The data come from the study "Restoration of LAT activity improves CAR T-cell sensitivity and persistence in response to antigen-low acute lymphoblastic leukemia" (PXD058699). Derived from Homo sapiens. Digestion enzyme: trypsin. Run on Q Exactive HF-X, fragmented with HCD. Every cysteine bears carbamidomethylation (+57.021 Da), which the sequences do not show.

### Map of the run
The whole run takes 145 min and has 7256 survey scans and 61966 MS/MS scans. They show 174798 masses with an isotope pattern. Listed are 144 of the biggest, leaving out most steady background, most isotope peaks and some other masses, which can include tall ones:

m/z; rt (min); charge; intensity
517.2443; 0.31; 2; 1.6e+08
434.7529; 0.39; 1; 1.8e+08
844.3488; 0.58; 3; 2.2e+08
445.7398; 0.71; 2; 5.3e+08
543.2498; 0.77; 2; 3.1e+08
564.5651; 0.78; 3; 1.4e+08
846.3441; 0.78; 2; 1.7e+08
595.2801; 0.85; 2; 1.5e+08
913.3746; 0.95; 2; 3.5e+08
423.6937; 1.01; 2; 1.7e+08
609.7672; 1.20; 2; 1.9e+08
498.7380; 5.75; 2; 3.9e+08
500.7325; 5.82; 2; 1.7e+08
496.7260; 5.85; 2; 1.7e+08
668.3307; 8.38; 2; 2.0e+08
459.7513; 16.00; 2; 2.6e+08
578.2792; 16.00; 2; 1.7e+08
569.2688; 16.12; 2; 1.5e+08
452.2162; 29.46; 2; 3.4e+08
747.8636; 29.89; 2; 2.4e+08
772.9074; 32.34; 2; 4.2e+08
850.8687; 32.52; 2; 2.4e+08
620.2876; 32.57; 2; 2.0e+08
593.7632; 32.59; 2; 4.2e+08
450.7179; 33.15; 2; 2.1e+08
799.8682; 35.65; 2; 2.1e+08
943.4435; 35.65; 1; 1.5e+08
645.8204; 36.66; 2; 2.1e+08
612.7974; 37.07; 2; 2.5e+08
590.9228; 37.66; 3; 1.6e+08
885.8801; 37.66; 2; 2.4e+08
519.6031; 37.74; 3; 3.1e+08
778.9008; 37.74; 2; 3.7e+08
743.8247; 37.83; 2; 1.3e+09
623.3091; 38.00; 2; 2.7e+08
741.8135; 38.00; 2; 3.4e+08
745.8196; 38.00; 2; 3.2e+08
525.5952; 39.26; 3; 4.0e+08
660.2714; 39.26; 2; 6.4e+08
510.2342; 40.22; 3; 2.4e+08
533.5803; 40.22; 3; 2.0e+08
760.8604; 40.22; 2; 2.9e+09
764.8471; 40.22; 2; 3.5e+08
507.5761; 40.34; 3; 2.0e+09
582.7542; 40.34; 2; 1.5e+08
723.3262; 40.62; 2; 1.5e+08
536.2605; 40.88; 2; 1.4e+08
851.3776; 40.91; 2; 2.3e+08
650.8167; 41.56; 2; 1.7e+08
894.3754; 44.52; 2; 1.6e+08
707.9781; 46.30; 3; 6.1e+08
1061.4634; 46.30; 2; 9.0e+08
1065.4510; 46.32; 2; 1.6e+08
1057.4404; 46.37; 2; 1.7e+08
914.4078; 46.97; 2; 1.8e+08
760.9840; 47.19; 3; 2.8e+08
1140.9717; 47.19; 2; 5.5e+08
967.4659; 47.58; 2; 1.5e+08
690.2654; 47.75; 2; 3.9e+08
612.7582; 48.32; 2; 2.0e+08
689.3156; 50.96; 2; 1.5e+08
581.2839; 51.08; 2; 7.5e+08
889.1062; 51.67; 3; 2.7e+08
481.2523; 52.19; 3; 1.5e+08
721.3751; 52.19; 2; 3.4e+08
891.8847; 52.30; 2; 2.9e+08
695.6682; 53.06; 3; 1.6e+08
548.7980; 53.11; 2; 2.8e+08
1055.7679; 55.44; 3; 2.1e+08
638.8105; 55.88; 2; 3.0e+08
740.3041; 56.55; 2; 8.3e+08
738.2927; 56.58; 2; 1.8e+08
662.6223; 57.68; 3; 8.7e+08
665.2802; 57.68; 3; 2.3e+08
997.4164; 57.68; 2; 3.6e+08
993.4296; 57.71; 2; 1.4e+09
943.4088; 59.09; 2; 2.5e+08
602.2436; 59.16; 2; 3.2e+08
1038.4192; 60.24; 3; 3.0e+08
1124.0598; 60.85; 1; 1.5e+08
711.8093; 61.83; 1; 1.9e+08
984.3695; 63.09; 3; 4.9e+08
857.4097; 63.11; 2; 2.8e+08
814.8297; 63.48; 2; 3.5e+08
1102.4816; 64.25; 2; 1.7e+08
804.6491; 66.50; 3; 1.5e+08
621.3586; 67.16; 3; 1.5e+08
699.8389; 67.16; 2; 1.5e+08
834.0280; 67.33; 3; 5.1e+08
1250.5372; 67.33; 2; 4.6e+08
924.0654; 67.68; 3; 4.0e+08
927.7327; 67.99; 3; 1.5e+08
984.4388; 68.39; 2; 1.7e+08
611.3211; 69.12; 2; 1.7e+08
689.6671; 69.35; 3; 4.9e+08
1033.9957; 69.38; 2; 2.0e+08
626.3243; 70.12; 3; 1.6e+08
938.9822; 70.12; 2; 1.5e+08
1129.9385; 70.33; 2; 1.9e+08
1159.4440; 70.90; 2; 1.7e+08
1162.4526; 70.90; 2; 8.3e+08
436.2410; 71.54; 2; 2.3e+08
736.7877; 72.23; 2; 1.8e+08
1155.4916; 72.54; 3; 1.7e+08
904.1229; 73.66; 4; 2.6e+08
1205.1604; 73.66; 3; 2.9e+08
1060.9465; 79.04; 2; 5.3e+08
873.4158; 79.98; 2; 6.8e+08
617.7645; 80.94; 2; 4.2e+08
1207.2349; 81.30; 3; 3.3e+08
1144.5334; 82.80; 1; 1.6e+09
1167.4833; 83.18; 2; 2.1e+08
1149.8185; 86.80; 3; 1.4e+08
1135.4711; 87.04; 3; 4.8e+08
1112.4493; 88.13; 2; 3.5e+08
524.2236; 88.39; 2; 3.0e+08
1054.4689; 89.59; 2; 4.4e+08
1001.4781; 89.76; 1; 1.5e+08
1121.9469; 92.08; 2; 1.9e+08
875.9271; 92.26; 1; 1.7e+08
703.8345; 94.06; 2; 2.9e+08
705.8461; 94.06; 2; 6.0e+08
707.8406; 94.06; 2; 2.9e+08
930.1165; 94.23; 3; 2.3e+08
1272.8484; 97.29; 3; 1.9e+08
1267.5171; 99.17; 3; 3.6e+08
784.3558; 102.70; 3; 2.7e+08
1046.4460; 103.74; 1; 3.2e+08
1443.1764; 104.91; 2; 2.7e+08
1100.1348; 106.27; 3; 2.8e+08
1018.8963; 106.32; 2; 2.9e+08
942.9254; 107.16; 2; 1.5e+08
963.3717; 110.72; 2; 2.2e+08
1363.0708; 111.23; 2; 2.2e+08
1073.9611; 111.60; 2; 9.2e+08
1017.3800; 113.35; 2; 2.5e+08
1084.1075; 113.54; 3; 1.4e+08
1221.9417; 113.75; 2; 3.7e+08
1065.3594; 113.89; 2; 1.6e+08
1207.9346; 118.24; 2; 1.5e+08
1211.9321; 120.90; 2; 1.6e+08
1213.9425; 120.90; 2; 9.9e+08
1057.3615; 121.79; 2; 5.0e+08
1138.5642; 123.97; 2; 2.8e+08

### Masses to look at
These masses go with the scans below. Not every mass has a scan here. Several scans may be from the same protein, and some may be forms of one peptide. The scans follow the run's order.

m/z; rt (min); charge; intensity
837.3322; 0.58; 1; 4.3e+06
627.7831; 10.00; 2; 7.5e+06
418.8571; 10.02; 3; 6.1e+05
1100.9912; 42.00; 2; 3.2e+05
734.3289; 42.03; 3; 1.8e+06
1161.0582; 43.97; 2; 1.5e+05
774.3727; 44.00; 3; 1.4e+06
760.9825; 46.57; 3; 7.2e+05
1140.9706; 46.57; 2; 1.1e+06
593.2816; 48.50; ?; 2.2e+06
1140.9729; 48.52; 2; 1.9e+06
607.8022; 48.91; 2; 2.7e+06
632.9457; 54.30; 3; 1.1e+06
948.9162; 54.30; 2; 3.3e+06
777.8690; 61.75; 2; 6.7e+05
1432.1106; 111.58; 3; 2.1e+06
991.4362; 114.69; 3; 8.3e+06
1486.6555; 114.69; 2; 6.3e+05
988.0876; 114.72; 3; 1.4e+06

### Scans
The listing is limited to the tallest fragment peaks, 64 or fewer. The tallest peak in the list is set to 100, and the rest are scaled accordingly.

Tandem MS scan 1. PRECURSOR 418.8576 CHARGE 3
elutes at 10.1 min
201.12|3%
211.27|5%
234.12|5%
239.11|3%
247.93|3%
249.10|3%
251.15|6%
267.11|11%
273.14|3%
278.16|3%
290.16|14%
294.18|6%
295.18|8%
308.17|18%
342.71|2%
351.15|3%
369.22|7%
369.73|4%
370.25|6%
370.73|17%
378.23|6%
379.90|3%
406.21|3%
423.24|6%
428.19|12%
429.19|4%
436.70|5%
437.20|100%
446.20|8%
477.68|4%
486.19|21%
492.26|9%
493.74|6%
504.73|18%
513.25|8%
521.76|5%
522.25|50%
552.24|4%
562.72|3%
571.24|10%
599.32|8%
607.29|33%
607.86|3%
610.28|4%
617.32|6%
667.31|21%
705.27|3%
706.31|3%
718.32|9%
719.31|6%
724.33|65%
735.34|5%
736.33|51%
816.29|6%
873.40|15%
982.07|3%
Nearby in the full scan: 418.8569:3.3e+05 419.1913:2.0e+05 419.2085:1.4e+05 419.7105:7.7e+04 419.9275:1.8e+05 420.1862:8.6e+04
ID: LGIHEDS[Phospho]QNR[Label:13C(6)]
Probability: 0.99
Source protein: Heat shock protein HSP 90-alpha (HSP90AA1, P07900)
Ions assigned: int(HE-CO) at 239.11, int(HE-H2O) at 249.10, int(IH) at 251.15, int(HE) at 267.11, y2-NH3 at 278.16, y2 at 295.18, int(GIH) at 308.17, y3-NH3 at 406.21, y3 at 423.24, y7-H3PO4++ at 437.20, y7-NH3++ at 477.68, y7++ at 486.19, y4-H3PO4 at 492.26, y8-H3PO4++ at 493.74, y9-H3PO4++ at 522.25, y9-NH3++ at 562.72, y9++ at 571.24, y5-H3PO4 at 607.29, y5 at 705.27, y6-H3PO4 at 736.33, y6-H2O at 816.29, y7-H3PO4 at 873.40

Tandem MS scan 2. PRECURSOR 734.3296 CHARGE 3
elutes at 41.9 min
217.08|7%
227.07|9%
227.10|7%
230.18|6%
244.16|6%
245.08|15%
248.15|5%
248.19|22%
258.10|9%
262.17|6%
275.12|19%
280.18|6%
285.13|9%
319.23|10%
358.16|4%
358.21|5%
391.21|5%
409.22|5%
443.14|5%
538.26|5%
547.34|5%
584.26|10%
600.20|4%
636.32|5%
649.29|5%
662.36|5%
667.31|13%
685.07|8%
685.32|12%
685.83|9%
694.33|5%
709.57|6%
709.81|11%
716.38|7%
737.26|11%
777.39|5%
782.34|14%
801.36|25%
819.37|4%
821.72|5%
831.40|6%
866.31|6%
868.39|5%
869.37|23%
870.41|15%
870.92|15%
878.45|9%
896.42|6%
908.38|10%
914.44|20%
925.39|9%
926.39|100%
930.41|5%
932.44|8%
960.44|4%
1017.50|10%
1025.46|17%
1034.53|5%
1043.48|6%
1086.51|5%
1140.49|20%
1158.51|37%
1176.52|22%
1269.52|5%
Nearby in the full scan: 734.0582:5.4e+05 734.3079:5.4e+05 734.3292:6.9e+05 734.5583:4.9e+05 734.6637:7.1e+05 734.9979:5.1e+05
ID: ESEDK[Label:2H(4)]PEIEDVGSDEEEEK[Label:2H(4)]
Probability: 0.99
Source protein: Heat shock protein HSP 90-alpha (HSP90AA1, P07900)
Ions assigned: b2 at 217.08, int(ED-H2O) at 227.07, int(PE) at 227.10, int(K[Label:2H(4)]P) at 230.18, int(ED) at 245.08, int(DK[Label:2H(4)]) at 248.15, y2-H2O at 262.17, y2 at 280.18, int(IED) at 358.16, y3-H2O at 391.21, y3 at 409.22, b4-H2O at 443.14, y4 at 538.26, int(PEIED) at 584.26, y5-H2O at 649.29, y5 at 667.31, y6 at 782.34, b7-H2O at 801.36, b7 at 819.37, y7 at 869.37, y15++ at 870.92, y8-H2O at 908.38, b8-H2O at 914.44, y8 at 926.39, b8 at 932.44, y9 at 1025.46, b9-H2O at 1043.48, y10 at 1140.49, b10-H2O at 1158.51, b10 at 1176.52, y11 at 1269.52

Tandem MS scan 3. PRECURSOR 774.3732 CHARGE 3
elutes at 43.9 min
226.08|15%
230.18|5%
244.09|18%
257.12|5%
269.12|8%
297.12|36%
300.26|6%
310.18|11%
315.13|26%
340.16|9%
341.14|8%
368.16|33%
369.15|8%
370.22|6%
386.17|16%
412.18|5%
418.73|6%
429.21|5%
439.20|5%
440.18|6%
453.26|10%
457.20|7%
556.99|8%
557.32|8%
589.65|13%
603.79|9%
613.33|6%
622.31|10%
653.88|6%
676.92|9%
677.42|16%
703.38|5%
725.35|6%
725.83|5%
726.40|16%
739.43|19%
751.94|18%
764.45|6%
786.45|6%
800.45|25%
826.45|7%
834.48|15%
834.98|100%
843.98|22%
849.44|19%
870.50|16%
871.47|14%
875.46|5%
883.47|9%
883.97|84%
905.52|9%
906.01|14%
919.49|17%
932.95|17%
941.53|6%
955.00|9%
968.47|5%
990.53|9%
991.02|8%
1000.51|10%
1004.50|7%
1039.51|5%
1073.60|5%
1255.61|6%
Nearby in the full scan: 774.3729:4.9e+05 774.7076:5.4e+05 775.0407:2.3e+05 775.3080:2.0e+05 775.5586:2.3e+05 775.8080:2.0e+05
ID: ENAAAPS[Phospho]PVR[Label:13C(6)]APAPS[Phospho]PAK[Label:2H(4)]EER[Label:13C(6)]
Probability: 0.99
Source protein: Paralemmin-1 (PALM, O75781)
Ions assigned: b2-H2O at 226.08, b2 at 244.09, int(NAA) at 257.12, b3-H2O at 297.12, y2 at 310.18, b3 at 315.13, b4-H2O at 368.16, y6++ at 370.22, b4 at 386.17, a5 at 429.21, b5-H2O at 439.20, b5-NH3 at 440.18, y8-H3PO4++ at 453.26, b5 at 457.20, y12-H3PO4++ at 653.88, y6 at 739.43, y14-H3PO4++ at 751.94, y16-H3PO4++ at 883.97, y17-H3PO4++ at 919.49, y16++ at 932.95, y18-H3PO4++ at 955.00, y17++ at 968.47, y19-H3PO4++ at 990.53, y19++ at 1039.51, y10-H3PO4 at 1073.60

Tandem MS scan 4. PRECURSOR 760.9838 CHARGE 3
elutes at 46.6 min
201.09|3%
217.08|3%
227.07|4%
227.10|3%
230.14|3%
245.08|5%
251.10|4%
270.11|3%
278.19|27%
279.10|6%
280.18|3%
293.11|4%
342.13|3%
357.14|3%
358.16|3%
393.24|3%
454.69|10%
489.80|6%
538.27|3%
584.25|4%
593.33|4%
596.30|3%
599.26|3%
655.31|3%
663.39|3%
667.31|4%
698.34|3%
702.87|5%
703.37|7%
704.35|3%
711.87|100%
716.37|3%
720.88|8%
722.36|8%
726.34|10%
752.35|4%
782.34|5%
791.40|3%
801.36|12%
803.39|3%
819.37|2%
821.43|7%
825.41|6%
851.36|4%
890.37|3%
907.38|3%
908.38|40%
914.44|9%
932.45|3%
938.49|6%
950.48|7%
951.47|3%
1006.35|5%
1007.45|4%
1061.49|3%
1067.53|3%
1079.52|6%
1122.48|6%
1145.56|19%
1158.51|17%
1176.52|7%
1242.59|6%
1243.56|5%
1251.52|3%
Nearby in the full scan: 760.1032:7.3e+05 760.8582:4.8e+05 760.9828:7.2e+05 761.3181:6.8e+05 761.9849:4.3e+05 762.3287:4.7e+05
Compared with scan 2, the neutral mass is about 79.96 Da heavier. The peaks in common include scan 2's b2, b7, b8, b10, y2, y4, y5 and y6. Moved by the same mass: that scan's y8 to 1006.35.
ID: ESEDK[Label:2H(4)]PEIEDVGS[Phospho]DEEEEK[Label:2H(4)]
Probability: 0.99
Source protein: Heat shock protein HSP 90-alpha (HSP90AA1, P07900)
Ions assigned: b2 at 217.08, y2 at 280.18, int(IED) at 358.16, y8-H3PO4++ at 454.69, y4 at 538.27, int(PEIED) at 584.25, y5 at 667.31, y6 at 782.34, b7-H2O at 801.36, b7 at 819.37, y8-H3PO4 at 908.38, b8-H2O at 914.44, b8 at 932.45, y8 at 1006.35, y9-H3PO4 at 1007.45, b9 at 1061.49, y10-H3PO4 at 1122.48, b10-H2O at 1158.51, b10 at 1176.52, y11-H3PO4 at 1251.52

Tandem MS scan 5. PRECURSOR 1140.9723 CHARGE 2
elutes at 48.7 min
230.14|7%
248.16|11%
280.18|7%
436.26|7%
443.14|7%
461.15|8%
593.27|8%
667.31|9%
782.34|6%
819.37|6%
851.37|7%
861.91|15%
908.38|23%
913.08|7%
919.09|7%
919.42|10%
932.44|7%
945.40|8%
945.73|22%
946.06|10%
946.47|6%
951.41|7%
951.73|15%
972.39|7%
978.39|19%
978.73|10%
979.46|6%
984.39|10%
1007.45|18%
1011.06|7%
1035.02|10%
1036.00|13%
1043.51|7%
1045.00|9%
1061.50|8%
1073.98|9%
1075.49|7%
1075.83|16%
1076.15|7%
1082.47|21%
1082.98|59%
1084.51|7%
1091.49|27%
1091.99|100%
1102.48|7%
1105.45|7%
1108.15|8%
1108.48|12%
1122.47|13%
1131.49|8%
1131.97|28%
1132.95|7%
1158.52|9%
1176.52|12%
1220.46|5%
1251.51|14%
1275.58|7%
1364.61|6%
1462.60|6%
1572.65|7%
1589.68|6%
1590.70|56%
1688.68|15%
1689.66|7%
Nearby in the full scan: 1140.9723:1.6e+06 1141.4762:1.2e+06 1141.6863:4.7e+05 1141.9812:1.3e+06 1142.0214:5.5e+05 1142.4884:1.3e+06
The same neutral mass as scan 4, in a different charge state, but 2 min later. Recurring here: that scan's b7, b8, b9, b10, y2, y5 and y6.
ID: ESEDK[Label:2H(4)]PEIEDVGS[Phospho]DEEEEK[Label:2H(4)]
Probability: 0.99
Source protein: Heat shock protein HSP 90-alpha (HSP90AA1, P07900)
Ions assigned: int(DK[Label:2H(4)]) at 248.16, y2 at 280.18, b4-H2O at 443.14, b4 at 461.15, b5 at 593.27, y5 at 667.31, y6 at 782.34, b7 at 819.37, y7-H3PO4 at 851.37, y15-H3PO4++ at 861.91, y8-H3PO4 at 908.38, y16-H3PO4++ at 919.42, b8 at 932.44, y9-H3PO4 at 1007.45, b9 at 1061.50, prec-H3PO4++ at 1091.99, y10-H3PO4 at 1122.47, prec-H2O++ at 1131.97, b10-H2O at 1158.52, b10 at 1176.52, y10 at 1220.46, y11-H3PO4 at 1251.51, b11 at 1275.58, y12-H3PO4 at 1364.61, y12 at 1462.60, y14-H3PO4 at 1590.70, y14 at 1688.68

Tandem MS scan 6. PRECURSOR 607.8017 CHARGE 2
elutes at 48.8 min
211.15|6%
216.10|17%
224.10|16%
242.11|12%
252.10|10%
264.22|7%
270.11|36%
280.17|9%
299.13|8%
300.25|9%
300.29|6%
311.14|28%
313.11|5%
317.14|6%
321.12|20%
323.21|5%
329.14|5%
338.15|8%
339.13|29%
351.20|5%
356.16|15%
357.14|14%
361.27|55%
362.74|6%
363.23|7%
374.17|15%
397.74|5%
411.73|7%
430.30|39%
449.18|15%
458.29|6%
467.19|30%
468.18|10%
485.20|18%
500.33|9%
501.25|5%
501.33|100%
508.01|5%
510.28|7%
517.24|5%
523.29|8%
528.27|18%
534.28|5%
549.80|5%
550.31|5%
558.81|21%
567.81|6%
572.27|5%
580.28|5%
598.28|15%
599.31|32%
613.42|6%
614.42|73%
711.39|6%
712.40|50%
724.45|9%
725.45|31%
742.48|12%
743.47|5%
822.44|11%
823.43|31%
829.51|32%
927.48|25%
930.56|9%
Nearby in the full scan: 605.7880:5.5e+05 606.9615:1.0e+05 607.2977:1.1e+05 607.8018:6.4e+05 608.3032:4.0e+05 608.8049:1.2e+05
ID: EGTSQLAS[Phospho]PLK[Label:2H(4)]
Probability: 0.99
Source protein: 1-phosphatidylinositol 4,5-bisphosphate phosphodiesterase eta-1 (PLCH1, Q4KWH8)
Ions assigned: int(PL) at 211.15, int(SQ) at 216.10, y2 at 264.22, b3-H2O at 270.11, int(TSQ-H2O) at 299.13, int(TSQ) at 317.14, b4-H2O at 357.14, y3 at 361.27, int(GTSQ) at 374.17, y7-H2O++ at 411.73, y4-H3PO4 at 430.30, int(LAS[Phospho]P) at 449.18, b5-H2O at 485.20, y5-H3PO4 at 501.33, y4 at 528.27, y10-H2O++ at 534.28, prec-H3PO4++ at 558.81, b6-H2O at 598.28, y5 at 599.31, y6-H3PO4 at 614.42, y6 at 712.40, y7-H3PO4 at 742.48, y7-H2O at 822.44, y7-NH3 at 823.43, y8-H3PO4 at 829.51, y8 at 927.48, y9-H3PO4 at 930.56

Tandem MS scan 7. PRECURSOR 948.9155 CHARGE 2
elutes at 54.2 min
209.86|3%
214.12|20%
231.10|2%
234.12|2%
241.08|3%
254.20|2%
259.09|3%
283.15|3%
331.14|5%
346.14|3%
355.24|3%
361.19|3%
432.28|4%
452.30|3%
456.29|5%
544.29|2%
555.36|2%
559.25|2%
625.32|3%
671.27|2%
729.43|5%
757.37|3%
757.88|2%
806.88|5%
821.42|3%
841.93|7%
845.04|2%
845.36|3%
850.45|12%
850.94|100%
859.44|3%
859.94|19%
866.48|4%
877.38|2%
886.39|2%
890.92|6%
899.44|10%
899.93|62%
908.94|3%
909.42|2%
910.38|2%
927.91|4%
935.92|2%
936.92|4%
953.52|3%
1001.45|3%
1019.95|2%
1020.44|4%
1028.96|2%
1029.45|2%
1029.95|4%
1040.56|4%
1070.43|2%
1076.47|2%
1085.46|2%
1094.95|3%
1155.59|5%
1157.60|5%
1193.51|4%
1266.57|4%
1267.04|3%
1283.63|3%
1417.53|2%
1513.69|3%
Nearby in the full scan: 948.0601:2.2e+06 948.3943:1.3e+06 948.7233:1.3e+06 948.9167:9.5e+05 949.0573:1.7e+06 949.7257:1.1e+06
ID: S[Phospho]VSR[Label:13C(6)]GS[Phospho]YQLQAQMNR[Label:13C(6)]
Probability: 0.15
Also possible: SVS[Phospho]R[Label:13C(6)]GS[Phospho]YQLQAQMNR[Label:13C(6)] (confidence 0.15)
These differ only in where the modification sits.
Source protein: WD repeat-containing protein 13 (WDR13, Q9H1Z4), if the peptide is right
Ions assigned (top candidate): y5 at 625.32, y13-H2O++ at 806.88, y7 at 866.48, prec-H3PO4++ at 899.93, y9 at 1157.60, y11-H3PO4 at 1283.63

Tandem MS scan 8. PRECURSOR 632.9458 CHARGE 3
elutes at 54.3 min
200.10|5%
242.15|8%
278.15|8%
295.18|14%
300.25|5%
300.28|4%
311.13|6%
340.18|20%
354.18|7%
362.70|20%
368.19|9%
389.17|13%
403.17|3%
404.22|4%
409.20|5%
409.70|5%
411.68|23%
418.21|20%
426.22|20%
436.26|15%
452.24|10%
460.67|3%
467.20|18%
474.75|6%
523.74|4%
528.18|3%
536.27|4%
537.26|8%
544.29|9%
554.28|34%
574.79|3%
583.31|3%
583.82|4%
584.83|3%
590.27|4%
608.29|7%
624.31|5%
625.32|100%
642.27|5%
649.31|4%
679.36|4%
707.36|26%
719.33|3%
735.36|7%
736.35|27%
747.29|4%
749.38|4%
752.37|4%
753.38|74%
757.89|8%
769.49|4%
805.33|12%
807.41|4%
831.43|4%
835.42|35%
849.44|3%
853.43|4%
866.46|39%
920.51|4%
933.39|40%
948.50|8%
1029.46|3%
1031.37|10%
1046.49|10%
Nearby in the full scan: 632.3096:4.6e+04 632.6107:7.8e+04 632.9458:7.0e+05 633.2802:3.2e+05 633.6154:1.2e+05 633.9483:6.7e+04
ID: S[Phospho]VSR[Label:13C(6)]GS[Phospho]YQLQAQMNR[Label:13C(6)]
Probability: 0.50
Also possible: SVS[Phospho]R[Label:13C(6)]GS[Phospho]YQLQAQMNR[Label:13C(6)] (confidence 0.30); S[Phospho]VS[Phospho]R[Label:13C(6)]GSYQLQAQMNR[Label:13C(6)] (confidence 0.20)
These differ only in where the modification sits.
Source protein: WD repeat-containing protein 13 (WDR13, Q9H1Z4)
Ions assigned (top candidate): int(QA) at 200.10, int(QL) at 242.15, y2-NH3 at 278.15, y2 at 295.18, b7-H3PO4++ at 403.17, y3 at 426.22, b8-H3PO4++ at 467.20, b9-H3PO4++ at 523.74, y4-H2O at 536.27, y4-NH3 at 537.26, y4 at 554.28, y5-NH3 at 608.29, y5 at 625.32, b6-H3PO4 at 642.27, y6-NH3 at 736.35, y6 at 753.38, b7-H3PO4 at 805.33, y7-NH3 at 849.44, y7 at 866.46, b8-H3PO4 at 933.39, b8 at 1031.37

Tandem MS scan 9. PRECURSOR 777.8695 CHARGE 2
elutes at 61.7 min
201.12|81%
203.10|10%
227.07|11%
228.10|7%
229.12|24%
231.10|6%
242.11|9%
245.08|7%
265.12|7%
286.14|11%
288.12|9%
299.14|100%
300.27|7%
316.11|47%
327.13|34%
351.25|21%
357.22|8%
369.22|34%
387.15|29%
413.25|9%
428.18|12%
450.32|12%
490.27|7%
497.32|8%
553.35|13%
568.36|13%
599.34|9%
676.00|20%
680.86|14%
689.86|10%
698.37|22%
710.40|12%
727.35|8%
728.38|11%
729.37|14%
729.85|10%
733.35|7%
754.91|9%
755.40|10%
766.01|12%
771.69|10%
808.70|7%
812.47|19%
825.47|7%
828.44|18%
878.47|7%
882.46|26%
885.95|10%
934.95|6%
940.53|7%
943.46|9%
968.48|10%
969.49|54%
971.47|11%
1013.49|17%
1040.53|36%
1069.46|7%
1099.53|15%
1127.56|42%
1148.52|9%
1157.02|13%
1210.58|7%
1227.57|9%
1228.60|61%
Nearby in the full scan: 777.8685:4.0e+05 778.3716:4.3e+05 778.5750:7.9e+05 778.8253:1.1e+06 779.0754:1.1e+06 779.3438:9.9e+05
ID: YYTSASGDEMVSLK[Label:2H(4)]
Probability: 0.99
Source protein: Heat shock protein HSP 90-alpha (HSP90AA1, P07900)
Ions assigned: a2 at 299.14, b2 at 327.13, y3 at 351.25, b3 at 428.18, y4 at 450.32, y6 at 710.40, y8 at 882.46, y9 at 969.49, y10 at 1040.53, y11 at 1127.56, y12 at 1228.60

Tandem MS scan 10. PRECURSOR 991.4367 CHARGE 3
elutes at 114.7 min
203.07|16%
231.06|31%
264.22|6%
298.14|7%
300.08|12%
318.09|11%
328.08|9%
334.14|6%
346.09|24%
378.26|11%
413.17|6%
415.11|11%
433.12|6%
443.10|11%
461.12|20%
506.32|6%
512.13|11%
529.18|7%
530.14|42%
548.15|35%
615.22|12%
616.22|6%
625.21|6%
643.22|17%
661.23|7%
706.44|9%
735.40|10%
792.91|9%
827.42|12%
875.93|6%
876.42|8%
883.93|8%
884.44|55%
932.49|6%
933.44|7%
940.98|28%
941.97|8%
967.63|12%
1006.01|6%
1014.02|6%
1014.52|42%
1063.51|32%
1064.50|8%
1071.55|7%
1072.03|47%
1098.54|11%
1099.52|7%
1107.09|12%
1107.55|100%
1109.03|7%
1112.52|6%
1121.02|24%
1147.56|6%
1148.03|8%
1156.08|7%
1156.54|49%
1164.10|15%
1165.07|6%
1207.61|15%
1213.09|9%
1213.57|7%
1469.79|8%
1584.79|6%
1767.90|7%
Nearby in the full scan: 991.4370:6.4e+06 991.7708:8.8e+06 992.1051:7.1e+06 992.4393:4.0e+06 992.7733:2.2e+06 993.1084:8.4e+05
ID: DDDDSIADFLNS[Phospho]DEEEDR[Label:13C(6)]VSLQNLK[Label:2H(4)]
Probability: 0.99
Source protein: Zinc finger HIT domain-containing protein 3 (ZNHIT3, Q15649)
Ions assigned: a2 at 203.07, b2 at 231.06, y2 at 264.22, a3 at 318.09, b3-H2O at 328.08, int(ADF) at 334.14, b3 at 346.09, y3 at 378.26, a4 at 433.12, b4-H2O at 443.10, b4 at 461.12, y4 at 506.32, b5-H2O at 530.14, b5 at 548.15, b6-H2O at 643.22, b6 at 661.23, y6 at 706.44, y12++ at 735.40, y13++ at 792.91, y14-H3PO4++ at 827.42, y14++ at 876.42, y15-H3PO4++ at 884.44, y15++ at 933.44, y16-H3PO4++ at 940.98, y8 at 967.63, y17-H3PO4++ at 1014.52, y17++ at 1063.51, y18-H3PO4++ at 1072.03, y19-H3PO4++ at 1107.55, y18-NH3++ at 1112.52, y18++ at 1121.02, y19-NH3++ at 1148.03, y19++ at 1156.54, y20-H3PO4++ at 1164.10, y21-H3PO4++ at 1207.61, y20++ at 1213.09, y12 at 1469.79, y13 at 1584.79, y15-H3PO4 at 1767.90

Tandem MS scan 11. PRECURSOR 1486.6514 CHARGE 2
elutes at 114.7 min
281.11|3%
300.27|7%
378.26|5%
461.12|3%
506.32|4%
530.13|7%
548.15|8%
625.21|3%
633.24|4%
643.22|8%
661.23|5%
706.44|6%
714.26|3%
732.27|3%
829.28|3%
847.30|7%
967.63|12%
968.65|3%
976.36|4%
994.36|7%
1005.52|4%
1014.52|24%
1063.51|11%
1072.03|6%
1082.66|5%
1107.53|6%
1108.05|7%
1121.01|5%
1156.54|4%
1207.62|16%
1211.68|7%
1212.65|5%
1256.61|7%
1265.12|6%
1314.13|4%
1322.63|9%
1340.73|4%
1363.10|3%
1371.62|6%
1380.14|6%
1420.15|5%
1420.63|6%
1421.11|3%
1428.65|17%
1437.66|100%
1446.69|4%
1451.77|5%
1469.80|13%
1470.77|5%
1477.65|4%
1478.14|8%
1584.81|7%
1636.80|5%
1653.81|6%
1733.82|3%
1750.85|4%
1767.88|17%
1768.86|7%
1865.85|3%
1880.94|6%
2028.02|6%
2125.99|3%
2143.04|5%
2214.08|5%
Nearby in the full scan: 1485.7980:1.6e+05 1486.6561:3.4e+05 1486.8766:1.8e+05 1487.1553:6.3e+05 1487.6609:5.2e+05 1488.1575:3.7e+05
The same neutral mass as scan 10, in a different charge state and at about the same time. Recurring here: that scan's y4, y6, y8, y12, y13, y17++, y18++ and y19++.
ID: DDDDSIADFLNS[Phospho]DEEEDR[Label:13C(6)]VSLQNLK[Label:2H(4)]
Probability: 0.99
Source protein: Zinc finger HIT domain-containing protein 3 (ZNHIT3, Q15649)
Ions assigned: y3 at 378.26, b4 at 461.12, y4 at 506.32, b5-H2O at 530.13, b5 at 548.15, a6 at 633.24, b6-H2O at 643.22, b6 at 661.23, y6 at 706.44, b7-H2O at 714.26, b7 at 732.27, b8-H2O at 829.28, b8 at 847.30, y8 at 967.63, b9-H2O at 976.36, b9 at 994.36, y17-H3PO4++ at 1014.52, y17++ at 1063.51, y18-H3PO4++ at 1072.03, y9 at 1082.66, y18++ at 1121.01, y19++ at 1156.54, y21-H3PO4++ at 1207.62, y10 at 1211.68, y21++ at 1256.61, y22-H3PO4++ at 1265.12, y22++ at 1314.13, y23-H3PO4++ at 1322.63, y11 at 1340.73, y23-NH3++ at 1363.10, y23++ at 1371.62, y24-H3PO4++ at 1380.14, y24-H2O++ at 1420.15, y24-NH3++ at 1420.63, prec-H3PO4++ at 1437.66, y12-H2O at 1451.77, y12 at 1469.80, prec-H2O++ at 1477.65, prec-NH3++ at 1478.14, y13 at 1584.81, y14-H3PO4 at 1653.81, y14-H2O at 1733.82, y15-H3PO4 at 1767.88, y15 at 1865.85, y16-H3PO4 at 1880.94, y17-H3PO4 at 2028.02, y17 at 2125.99, y18-H3PO4 at 2143.04, y19-H3PO4 at 2214.08

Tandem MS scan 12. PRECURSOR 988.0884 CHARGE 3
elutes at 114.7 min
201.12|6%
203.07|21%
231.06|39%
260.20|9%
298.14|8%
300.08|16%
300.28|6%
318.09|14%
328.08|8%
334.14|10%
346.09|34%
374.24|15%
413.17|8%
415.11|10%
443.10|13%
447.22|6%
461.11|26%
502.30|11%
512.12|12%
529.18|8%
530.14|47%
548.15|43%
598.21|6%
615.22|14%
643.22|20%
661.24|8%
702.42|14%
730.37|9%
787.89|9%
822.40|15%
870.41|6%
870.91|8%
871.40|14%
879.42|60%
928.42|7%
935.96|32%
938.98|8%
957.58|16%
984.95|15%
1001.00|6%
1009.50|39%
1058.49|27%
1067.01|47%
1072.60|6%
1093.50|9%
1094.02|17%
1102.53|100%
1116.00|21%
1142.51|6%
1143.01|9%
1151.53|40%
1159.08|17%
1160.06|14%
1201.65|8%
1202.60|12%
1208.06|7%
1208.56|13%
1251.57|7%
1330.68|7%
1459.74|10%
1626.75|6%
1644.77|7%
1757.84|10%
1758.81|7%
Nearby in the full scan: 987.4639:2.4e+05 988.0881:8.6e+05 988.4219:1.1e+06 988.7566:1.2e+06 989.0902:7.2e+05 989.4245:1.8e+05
Relative to scan 11, the neutral mass is about 10.04 Da lighter. Shared peaks include that scan's b4, b5 and b6. Moved by the same mass: that scan's y8 to 957.58, y9 to 1072.60, y10 to 1201.65, y11 to 1330.68, y12 to 1459.74.
ID: DDDDSIADFLNS[Phospho]DEEEDRVSLQNLK
Probability: 0.99
Source protein: Zinc finger HIT domain-containing protein 3 (ZNHIT3, Q15649)
Ions assigned: int(SI) at 201.12, a2 at 203.07, b2 at 231.06, y2 at 260.20, a3 at 318.09, b3-H2O at 328.08, int(ADF) at 334.14, b3 at 346.09, y3 at 374.24, b4-H2O at 443.10, int(IADF) at 447.22, b4 at 461.11, y4 at 502.30, b5-H2O at 530.14, b5 at 548.15, b6-H2O at 643.22, b6 at 661.24, y6 at 702.42, y12++ at 730.37, y13++ at 787.89, y14-H3PO4++ at 822.40, y15-H3PO4++ at 879.42, y15++ at 928.42, y16-H3PO4++ at 935.96, y8 at 957.58, y16++ at 984.95, y17-H3PO4++ at 1009.50, y17++ at 1058.49, y18-H3PO4++ at 1067.01, y9 at 1072.60, y19-H3PO4++ at 1102.53, y18++ at 1116.00, y19-H2O++ at 1142.51, y19-NH3++ at 1143.01, y19++ at 1151.53, y20-H3PO4++ at 1159.08, y10 at 1201.65, y21-H3PO4++ at 1202.60, y20++ at 1208.06, y20++ isotope at 1208.56, y21++ at 1251.57, y11 at 1330.68, y12 at 1459.74, y15-H3PO4 at 1757.84

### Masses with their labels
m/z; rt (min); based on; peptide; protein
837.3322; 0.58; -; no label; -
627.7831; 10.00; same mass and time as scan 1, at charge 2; LGIHEDS[Phospho]QNR[Label:13C(6)]; HSP90AA1
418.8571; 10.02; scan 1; LGIHEDS[Phospho]QNR[Label:13C(6)]; HSP90AA1
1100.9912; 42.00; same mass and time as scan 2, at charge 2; ESEDK[Label:2H(4)]PEIEDVGSDEEEEK[Label:2H(4)]; HSP90AA1
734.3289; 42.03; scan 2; ESEDK[Label:2H(4)]PEIEDVGSDEEEEK[Label:2H(4)]; HSP90AA1
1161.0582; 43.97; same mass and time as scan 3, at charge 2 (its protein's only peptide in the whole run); ENAAAPS[Phospho]PVR[Label:13C(6)]APAPS[Phospho]PAK[Label:2H(4)]EER[Label:13C(6)]; PALM (rests on one peptide)
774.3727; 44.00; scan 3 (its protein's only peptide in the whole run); ENAAAPS[Phospho]PVR[Label:13C(6)]APAPS[Phospho]PAK[Label:2H(4)]EER[Label:13C(6)]; PALM (rests on one peptide)
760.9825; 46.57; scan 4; ESEDK[Label:2H(4)]PEIEDVGS[Phospho]DEEEEK[Label:2H(4)]; HSP90AA1
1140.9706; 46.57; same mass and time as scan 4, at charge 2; ESEDK[Label:2H(4)]PEIEDVGS[Phospho]DEEEEK[Label:2H(4)]; HSP90AA1
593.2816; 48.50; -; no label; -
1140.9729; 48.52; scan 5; ESEDK[Label:2H(4)]PEIEDVGS[Phospho]DEEEEK[Label:2H(4)]; HSP90AA1
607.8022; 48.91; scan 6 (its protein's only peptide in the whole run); EGTSQLAS[Phospho]PLK[Label:2H(4)]; PLCH1 (rests on one peptide)
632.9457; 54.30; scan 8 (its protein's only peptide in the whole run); S[Phospho]VSR[Label:13C(6)]GS[Phospho]YQLQAQMNR[Label:13C(6)] (site uncertain); WDR13 (rests on one peptide)
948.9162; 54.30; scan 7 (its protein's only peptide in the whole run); S[Phospho]VSR[Label:13C(6)]GS[Phospho]YQLQAQMNR[Label:13C(6)] (only a guess); WDR13, if the peptide is right (rests on one peptide)
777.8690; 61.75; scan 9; YYTSASGDEMVSLK[Label:2H(4)]; HSP90AA1
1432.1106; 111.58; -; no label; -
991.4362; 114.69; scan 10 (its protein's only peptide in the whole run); DDDDSIADFLNS[Phospho]DEEEDR[Label:13C(6)]VSLQNLK[Label:2H(4)]; ZNHIT3 (rests on one peptide)
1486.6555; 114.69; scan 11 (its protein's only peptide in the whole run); DDDDSIADFLNS[Phospho]DEEEDR[Label:13C(6)]VSLQNLK[Label:2H(4)]; ZNHIT3 (rests on one peptide)
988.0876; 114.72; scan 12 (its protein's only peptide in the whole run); DDDDSIADFLNS[Phospho]DEEEDRVSLQNLK; ZNHIT3 (rests on one peptide)

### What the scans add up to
- Scans 1, 2, 4, 5 and 9: 3 peptides of Heat shock protein HSP 90-alpha (HSP90AA1, P07900). These scans cover residues 251-269, 447-456 and 465-478 of its 732 residues.